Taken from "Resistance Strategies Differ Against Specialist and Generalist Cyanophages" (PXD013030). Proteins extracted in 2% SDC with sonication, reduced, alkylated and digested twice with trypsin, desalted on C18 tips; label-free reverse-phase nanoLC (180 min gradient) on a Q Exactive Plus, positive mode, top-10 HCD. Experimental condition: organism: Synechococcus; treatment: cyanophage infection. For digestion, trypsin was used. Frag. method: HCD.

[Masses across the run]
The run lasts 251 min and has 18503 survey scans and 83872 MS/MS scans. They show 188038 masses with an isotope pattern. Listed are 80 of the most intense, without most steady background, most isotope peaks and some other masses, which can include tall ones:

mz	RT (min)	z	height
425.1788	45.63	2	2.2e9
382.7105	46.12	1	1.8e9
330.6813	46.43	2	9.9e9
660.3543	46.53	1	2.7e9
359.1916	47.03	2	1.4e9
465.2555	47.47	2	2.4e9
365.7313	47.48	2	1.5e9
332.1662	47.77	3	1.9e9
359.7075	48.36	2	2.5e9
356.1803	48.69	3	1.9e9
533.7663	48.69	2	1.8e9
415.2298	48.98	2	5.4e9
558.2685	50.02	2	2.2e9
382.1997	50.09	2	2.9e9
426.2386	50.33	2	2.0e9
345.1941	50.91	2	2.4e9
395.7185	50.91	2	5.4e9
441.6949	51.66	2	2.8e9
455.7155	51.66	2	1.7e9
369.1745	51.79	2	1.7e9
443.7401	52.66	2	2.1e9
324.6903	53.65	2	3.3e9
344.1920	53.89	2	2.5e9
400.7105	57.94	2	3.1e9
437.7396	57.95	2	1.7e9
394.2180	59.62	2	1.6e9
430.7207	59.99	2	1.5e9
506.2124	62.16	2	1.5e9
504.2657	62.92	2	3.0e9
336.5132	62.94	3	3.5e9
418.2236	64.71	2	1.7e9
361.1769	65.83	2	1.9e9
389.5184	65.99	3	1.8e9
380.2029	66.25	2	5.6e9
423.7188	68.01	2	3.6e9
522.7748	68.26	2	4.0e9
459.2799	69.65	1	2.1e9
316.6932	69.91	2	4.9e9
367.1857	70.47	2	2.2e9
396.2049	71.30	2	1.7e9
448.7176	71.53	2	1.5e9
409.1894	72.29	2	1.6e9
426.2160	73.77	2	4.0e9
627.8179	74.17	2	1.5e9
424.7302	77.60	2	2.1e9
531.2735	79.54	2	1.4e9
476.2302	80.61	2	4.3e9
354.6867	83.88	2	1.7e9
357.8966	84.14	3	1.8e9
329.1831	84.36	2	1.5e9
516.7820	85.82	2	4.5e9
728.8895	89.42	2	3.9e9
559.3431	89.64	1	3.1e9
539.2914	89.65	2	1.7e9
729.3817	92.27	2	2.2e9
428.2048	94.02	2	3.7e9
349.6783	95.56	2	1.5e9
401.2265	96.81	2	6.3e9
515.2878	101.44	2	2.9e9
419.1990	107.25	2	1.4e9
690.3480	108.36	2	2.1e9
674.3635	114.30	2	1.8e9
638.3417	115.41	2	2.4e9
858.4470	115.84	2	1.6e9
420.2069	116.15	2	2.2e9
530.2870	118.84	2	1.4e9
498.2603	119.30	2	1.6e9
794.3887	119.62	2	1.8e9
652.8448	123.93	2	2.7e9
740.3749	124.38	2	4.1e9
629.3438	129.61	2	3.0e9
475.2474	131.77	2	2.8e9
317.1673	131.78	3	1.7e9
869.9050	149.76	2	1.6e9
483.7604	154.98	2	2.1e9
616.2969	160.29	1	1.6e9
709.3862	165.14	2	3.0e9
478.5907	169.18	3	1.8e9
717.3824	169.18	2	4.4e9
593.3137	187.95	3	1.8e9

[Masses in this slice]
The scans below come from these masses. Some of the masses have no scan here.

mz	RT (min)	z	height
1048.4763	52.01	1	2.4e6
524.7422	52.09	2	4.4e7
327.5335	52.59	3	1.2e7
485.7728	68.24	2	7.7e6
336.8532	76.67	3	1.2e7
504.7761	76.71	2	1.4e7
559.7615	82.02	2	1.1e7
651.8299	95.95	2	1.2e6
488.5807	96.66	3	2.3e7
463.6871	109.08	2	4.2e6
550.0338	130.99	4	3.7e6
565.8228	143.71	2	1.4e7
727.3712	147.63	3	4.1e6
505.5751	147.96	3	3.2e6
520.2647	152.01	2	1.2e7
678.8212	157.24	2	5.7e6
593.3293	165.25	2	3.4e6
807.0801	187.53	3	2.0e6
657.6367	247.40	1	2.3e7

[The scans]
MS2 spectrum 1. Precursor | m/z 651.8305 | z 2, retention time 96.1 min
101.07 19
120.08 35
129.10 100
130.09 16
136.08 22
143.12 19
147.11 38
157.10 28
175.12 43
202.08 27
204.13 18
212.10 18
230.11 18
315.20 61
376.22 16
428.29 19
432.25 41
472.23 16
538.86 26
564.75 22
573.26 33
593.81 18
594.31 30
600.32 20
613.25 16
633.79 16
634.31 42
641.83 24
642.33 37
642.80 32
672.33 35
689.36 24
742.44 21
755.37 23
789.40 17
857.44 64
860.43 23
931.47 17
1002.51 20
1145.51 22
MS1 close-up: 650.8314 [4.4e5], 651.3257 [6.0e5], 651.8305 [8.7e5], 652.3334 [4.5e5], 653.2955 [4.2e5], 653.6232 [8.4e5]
Interpreted peaks: 101.07: immonium Q; 175.12: y1; 202.08: b2; 789.40: y7; 860.43: y8; 931.47: y9; 1002.51: y10
Best match: SNVAAAAVVQGC[Carbamidomethyl]R
Reliability: 0.90

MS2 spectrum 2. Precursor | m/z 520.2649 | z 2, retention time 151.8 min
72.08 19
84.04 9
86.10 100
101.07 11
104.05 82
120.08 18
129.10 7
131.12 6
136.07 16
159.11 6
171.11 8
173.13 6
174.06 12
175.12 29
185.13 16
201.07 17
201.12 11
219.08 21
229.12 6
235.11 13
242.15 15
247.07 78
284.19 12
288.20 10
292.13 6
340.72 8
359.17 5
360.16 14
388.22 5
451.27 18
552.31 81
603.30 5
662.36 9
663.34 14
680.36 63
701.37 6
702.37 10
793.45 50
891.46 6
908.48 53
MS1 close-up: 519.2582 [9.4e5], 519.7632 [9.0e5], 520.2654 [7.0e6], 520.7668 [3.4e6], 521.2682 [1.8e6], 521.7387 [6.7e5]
Interpreted peaks: 84.04: immonium Q-NH3; 86.10: immonium L/I; 101.07: immonium Q; 104.05: immonium M; 136.07: immonium Y; 175.12: y1; 201.12: int DL-CO; 219.08: a2; 229.12: int DL; 242.15: int LQ; 247.07: b2; 288.20: y2; 360.16: b3; 388.22: y6-H2O^2; 451.27: y3; 552.31: y4; 662.36: y5-H2O; 663.34: y5-NH3; 680.36: y5; 793.45: y6; 891.46: y7-NH3; 908.48: y7
Best match: MDLQTYIR
Reliability: 0.99

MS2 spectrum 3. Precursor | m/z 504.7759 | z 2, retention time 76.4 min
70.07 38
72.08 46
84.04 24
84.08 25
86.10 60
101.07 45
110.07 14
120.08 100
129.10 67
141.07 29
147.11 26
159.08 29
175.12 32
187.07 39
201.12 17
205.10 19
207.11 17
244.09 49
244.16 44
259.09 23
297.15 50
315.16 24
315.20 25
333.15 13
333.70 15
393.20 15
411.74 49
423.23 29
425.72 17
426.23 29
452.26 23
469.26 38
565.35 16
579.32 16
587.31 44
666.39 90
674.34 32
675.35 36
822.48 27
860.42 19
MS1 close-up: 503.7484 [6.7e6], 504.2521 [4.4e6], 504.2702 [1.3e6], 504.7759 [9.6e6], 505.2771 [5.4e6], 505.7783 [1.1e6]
Interpreted peaks: 70.07: immonium P; 72.08: immonium V; 84.08: immonium K-NH3; 86.10: immonium L/I; 110.07: immonium H; 129.10: y1-H2O; 147.11: y1; 159.08: a2; 187.07: b2; 201.12: int VT; 244.09: b3; 244.16: y2; 315.20: y3; 333.70: y6^2; 411.74: y8^2; 423.23: int TLHA; 452.26: y4; 469.26: y9^2; 565.35: y5; 666.39: y6; 822.48: y8
Best match: ADGVTLHAPK
Reliability: 0.99

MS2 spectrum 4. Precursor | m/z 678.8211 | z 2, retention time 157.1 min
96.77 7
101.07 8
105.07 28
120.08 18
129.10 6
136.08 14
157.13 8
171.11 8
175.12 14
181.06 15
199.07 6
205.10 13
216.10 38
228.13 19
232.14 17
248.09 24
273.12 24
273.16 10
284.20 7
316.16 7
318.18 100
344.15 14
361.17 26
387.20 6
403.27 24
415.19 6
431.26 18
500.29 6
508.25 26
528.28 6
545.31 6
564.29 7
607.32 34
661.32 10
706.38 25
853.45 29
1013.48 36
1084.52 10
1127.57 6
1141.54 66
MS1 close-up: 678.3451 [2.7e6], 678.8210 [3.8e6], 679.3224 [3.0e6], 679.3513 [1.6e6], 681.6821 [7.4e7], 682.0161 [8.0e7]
Interpreted peaks: 101.07: immonium Q; 120.08: immonium F; 175.12: y1; 199.07: b2-NH3; 216.10: b2; 232.14: y2; 273.12: b3; 508.25: y4; 607.32: y5; 706.38: y6; 853.45: y7; 1013.48: y8; 1084.52: y9; 1141.54: y10
Best match: SQGAC[Carbamidomethyl]FVVFEGR
Reliability: 0.99

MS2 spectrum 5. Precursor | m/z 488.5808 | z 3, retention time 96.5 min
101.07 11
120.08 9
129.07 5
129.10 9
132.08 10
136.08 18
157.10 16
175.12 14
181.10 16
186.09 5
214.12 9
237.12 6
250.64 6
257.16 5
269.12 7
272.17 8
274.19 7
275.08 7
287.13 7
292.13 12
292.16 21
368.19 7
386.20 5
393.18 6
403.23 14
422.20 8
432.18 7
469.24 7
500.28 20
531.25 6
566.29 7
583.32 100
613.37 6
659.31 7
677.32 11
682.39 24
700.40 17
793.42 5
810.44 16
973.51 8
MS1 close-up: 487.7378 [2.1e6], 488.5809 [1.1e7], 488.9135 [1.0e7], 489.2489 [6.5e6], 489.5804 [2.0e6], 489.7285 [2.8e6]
Interpreted peaks: none made
Best match: not identified

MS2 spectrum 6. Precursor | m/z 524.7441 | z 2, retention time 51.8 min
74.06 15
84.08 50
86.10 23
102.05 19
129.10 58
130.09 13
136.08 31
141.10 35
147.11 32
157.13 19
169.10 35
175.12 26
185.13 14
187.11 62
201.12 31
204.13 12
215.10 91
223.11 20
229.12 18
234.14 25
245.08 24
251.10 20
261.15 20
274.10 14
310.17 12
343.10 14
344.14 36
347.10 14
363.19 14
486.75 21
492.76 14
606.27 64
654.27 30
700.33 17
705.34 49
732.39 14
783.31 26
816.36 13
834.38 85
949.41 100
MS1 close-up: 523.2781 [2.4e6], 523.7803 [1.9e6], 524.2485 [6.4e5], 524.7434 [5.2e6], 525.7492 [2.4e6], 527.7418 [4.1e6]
Interpreted peaks: 84.08: immonium K-NH3; 102.05: immonium E; 129.10: y1-H2O; 130.09: y1-NH3; 147.11: y1; 187.11: a2; 201.12: int EV-CO; 215.10: b2; 229.12: int EV; 234.14: y2; 245.08: int DE; 344.14: b3; 363.19: y3; 606.27: y5; 705.34: y6; 834.38: y7; 949.41: y8
Best match: VDEVNEESK
Reliability: 0.99

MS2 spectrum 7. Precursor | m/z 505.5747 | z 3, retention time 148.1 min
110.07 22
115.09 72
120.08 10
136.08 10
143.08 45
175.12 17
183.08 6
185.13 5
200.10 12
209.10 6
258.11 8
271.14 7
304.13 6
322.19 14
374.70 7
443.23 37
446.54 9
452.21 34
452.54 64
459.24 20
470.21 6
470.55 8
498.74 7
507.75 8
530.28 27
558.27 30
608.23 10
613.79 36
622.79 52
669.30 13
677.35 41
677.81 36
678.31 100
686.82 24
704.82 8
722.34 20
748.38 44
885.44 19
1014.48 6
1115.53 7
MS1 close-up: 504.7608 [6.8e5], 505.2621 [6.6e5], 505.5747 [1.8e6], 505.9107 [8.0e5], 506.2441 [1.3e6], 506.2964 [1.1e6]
Interpreted peaks: 110.07: immonium H; 115.09: a2; 120.08: immonium F; 143.08: b2; 175.12: y1; 200.10: int AQ; 209.10: int HA; 258.11: int QE; 271.14: b3; 322.19: y2; 374.70: y6^2; 443.23: y7^2; 459.24: y3; 498.74: y8-H2O^2; 507.75: y8^2; 530.28: y4; 558.27: y9^2; 613.79: y10-H2O^2; 622.79: y10^2; 677.35: y5; 677.81: y11-H2O^2; 678.31: y11-NH3^2; 686.82: y11^2; 722.34: y12^2; 748.38: y6; 885.44: y7; 1014.48: y8; 1115.53: y9
Best match: AAQETEHAFAHFR
Reliability: 0.99

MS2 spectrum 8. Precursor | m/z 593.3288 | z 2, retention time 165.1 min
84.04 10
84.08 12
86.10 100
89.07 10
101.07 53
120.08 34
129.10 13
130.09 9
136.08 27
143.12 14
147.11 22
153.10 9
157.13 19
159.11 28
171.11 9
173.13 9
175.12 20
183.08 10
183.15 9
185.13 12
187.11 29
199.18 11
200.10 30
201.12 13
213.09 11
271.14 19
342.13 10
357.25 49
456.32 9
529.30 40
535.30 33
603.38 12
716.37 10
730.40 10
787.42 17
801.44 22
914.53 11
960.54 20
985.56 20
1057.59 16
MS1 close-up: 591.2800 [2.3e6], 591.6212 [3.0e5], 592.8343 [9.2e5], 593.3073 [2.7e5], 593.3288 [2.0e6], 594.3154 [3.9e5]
Interpreted peaks: 84.04: immonium E-H2O; 84.08: immonium K-NH3; 86.10: immonium L/I; 101.07: a1; 120.08: immonium F; 129.10: y1-H2O; 130.09: y1-NH3; 147.11: y1; 213.09: int PD; 342.13: int PDE; 357.25: y3; 456.32: y4; 529.30: y9^2; 603.38: y5; 960.54: y8; 1057.59: y9
Best match: [Carbamidomethyl]-APDELFVPIK
Reliability: 0.90

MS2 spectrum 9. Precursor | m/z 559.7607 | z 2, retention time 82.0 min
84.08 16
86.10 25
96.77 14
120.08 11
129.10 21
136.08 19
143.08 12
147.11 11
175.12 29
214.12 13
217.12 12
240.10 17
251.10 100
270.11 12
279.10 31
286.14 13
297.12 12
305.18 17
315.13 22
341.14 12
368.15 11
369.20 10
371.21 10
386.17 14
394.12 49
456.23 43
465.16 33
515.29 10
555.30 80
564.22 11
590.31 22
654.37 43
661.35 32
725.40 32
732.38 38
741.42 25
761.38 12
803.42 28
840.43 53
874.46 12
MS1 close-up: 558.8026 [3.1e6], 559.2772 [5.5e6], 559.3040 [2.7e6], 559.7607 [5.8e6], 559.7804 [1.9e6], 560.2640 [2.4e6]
Interpreted peaks: 136.08: immonium Y; 175.12: y1; 251.10: a2; 279.10: b2; 286.14: int DAV; 369.20: y3; 394.12: b3; 456.23: y4; 465.16: b4; 555.30: y5; 564.22: b5; 654.37: y6; 725.40: y7; 840.43: y8
Best match: DYDAVVSGHR
Reliability: 0.99

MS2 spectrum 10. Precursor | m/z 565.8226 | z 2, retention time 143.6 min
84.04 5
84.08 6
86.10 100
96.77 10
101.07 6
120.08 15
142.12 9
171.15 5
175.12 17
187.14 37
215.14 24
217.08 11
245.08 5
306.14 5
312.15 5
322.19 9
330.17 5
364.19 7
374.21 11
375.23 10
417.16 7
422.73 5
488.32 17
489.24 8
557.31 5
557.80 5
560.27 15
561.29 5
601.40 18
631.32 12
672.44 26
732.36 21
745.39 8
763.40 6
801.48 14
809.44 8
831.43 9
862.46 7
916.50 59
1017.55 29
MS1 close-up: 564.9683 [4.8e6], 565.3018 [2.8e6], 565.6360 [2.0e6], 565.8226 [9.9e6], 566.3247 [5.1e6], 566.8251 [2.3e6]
Interpreted peaks: 84.04: immonium E-H2O; 86.10: immonium L/I; 175.12: y1; 187.14: a2; 215.14: b2; 217.08: int TD; 245.08: int DE; 312.15: b3-H2O; 330.17: b3; 375.23: y3; 417.16: int TDEA; 488.32: y4; 557.31: precursor-NH3^2; 601.40: y5; 672.44: y6; 801.48: y7; 916.50: y8; 1017.55: y9
Best match: ITDEALLTVR
Reliability: 0.99
Looks chimeric with: M[Oxidation]KSVVTTVVTAADAAGR/3 at m/z 564.97, with 374.21: y4; 489.24: y5; 560.27: y6; 732.36: y8; 763.40: b7; 831.43: y9; 862.46: b8

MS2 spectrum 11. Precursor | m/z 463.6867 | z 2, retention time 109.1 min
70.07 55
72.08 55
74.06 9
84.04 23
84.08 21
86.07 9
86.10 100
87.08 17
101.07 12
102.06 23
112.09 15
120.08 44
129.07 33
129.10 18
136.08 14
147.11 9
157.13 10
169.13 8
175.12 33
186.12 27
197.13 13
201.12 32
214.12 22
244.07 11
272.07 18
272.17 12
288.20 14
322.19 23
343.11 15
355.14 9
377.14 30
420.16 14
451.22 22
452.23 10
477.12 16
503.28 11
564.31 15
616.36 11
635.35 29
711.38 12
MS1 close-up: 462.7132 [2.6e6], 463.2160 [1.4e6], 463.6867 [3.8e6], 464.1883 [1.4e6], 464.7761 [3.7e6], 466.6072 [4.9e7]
Interpreted peaks: none made
Best match: none found

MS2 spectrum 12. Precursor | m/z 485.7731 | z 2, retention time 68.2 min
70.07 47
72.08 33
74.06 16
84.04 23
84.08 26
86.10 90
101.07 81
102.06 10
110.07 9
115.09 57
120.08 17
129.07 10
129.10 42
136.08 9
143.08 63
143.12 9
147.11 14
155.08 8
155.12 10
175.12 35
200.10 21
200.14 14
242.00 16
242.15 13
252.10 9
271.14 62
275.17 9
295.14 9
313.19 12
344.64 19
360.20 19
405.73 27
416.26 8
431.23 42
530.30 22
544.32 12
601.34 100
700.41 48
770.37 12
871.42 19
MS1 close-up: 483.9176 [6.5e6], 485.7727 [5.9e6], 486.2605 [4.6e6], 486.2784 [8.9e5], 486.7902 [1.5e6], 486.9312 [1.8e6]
Interpreted peaks: 72.08: immonium V; 84.04: immonium Q-NH3; 86.10: immonium L/I; 101.07: immonium Q; 115.09: a2; 129.07: int AG; 143.08: b2; 175.12: y1; 200.10: int AQ; 242.15: int GIA; 271.14: b3; 360.20: y4; 431.23: y5; 544.32: y6; 601.34: y7; 700.41: y8
Best match: AAQVGIAGGAR
Reliability: 0.99

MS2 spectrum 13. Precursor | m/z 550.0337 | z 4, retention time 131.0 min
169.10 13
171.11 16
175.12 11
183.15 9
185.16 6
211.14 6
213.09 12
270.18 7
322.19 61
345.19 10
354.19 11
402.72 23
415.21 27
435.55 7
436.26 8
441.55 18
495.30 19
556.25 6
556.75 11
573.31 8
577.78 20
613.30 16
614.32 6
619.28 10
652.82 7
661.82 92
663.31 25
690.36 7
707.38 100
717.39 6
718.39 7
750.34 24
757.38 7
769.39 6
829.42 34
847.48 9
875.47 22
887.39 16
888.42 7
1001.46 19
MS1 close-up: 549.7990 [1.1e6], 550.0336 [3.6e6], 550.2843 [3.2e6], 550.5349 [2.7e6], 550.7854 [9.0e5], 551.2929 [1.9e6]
Interpreted peaks: 169.10: int PA; 175.12: y1; 183.15: int PL-CO; 211.14: int PL; 213.09: int PD; 322.19: y2; 345.19: b6-H2O^2; 354.19: b6^2; 402.72: b7^2; 441.55: y12^3; 495.30: b4; 573.31: int PAGPIH; 577.78: y10^2; 613.30: y11^2; 652.82: y12-H2O^2; 661.82: y12^2; 663.31: y5; 707.38: b6; 750.34: y6; 847.48: a8; 875.47: b8; 887.39: y7
Best match: QRPLPDPAPAGPIHSPEDFR
Reliability: 0.99

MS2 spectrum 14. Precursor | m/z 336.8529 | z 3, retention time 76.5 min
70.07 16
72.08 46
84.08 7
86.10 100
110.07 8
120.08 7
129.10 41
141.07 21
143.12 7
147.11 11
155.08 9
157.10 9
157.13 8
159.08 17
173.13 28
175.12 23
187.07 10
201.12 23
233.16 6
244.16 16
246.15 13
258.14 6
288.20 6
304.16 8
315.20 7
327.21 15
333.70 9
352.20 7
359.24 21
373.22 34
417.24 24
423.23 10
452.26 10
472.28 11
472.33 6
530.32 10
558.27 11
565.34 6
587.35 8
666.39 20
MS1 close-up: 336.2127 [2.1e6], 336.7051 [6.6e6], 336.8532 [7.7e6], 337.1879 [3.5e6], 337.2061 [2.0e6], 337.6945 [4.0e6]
The same neutral mass as scan 3, at another charge and at about the same time. Recurring here: scan 3's b2, y1, y2, y3, y4, y5, y6 and y6^2.
Interpreted peaks: 70.07: immonium P; 72.08: immonium V; 84.08: immonium K-NH3; 86.10: immonium L/I; 110.07: immonium H; 129.10: y1-H2O; 147.11: y1; 157.10: int GV; 159.08: a2; 173.13: int VT-CO; 187.07: b2; 201.12: int VT; 244.16: y2; 258.14: int GVT; 315.20: y3; 333.70: y6^2; 352.20: int TLH; 423.23: int TLHA; 452.26: y4; 565.34: y5; 666.39: y6
Best match: ADGVTLHAPK
Reliability: 0.99

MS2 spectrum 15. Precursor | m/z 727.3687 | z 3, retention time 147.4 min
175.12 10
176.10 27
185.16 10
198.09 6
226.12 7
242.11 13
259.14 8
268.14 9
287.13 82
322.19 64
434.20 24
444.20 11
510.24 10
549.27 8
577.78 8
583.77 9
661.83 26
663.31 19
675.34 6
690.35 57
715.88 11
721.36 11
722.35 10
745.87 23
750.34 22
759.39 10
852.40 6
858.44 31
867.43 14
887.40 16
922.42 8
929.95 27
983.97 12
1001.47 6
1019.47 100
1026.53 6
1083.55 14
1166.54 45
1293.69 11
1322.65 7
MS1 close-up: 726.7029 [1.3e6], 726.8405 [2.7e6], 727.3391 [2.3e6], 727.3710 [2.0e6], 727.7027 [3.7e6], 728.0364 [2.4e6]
Relative to scan 13, the neutral mass is about 17.02 Da lighter. The peaks in common include scan 13's y1, y2, y5, y6, y7, y10^2 and y12^2. Shifted by that mass: scan 13's b6 to 690.35, b8 to 858.44.
Interpreted peaks: 175.12: y1; 226.12: int PAG; 268.14: b2; 322.19: y2; 444.20: y7^2; 549.27: y9^2; 577.78: y10^2; 661.83: y12^2; 663.31: y5; 690.35: b6; 715.88: b14^2; 721.36: precursor-H2O^3; 745.87: y14^2; 750.34: y6; 759.39: b15^2; 858.44: b8; 887.40: y7; 929.95: b18^2; 1026.53: b10; 1083.55: b11; 1293.69: b13; 1322.65: y12
Best match: [Gln->pyro-Glu]-QRPLPDPAPAGPIHSPEDFR
Reliability: 0.99

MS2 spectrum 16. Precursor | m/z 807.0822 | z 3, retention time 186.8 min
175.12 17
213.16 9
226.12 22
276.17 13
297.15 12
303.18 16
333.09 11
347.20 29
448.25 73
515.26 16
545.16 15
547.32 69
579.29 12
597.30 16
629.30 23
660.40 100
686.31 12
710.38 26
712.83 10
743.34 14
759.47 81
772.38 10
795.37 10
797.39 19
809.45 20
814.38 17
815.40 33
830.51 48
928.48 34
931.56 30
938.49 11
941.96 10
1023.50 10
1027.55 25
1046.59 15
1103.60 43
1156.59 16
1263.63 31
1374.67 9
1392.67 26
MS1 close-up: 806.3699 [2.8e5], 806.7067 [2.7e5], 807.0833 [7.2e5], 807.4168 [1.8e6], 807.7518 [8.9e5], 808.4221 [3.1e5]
Interpreted peaks: 175.12: y1; 213.16: int VL; 226.12: int PQ; 276.17: y2; 297.15: int APQ; 333.09: int C[Carbamidomethyl]GD; 347.20: y3; 448.25: y4; 515.26: b5; 547.32: y5; 629.30: b7; 660.40: y6; 759.47: y7; 797.39: b9-H2O; 815.40: b9; 830.51: y8; 928.48: b10; 931.56: y9; 1027.55: b11; 1046.59: y10; 1103.60: y11; 1156.59: b12; 1263.63: y12; 1374.67: y13-H2O; 1392.67: y13
Best match: FAPQAGGSVLVEC[Carbamidomethyl]GDTAVLVTATR
Reliability: 0.99

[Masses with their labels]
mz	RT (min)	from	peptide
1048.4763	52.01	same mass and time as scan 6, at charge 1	VDEVNEESK
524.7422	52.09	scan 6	VDEVNEESK
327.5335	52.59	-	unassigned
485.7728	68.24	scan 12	AAQVGIAGGAR
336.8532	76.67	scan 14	ADGVTLHAPK
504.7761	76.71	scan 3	ADGVTLHAPK
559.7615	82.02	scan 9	DYDAVVSGHR
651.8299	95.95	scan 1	SNVAAAAVVQGC[Carbamidomethyl]R
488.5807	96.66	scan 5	unassigned
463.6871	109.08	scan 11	unassigned
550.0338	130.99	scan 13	QRPLPDPAPAGPIHSPEDFR
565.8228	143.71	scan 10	ITDEALLTVR
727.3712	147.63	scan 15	[Gln->pyro-Glu]-QRPLPDPAPAGPIHSPEDFR
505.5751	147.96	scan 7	AAQETEHAFAHFR
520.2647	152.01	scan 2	MDLQTYIR
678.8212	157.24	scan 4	SQGAC[Carbamidomethyl]FVVFEGR
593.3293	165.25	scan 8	[Carbamidomethyl]-APDELFVPIK
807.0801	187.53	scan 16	FAPQAGGSVLVEC[Carbamidomethyl]GDTAVLVTATR
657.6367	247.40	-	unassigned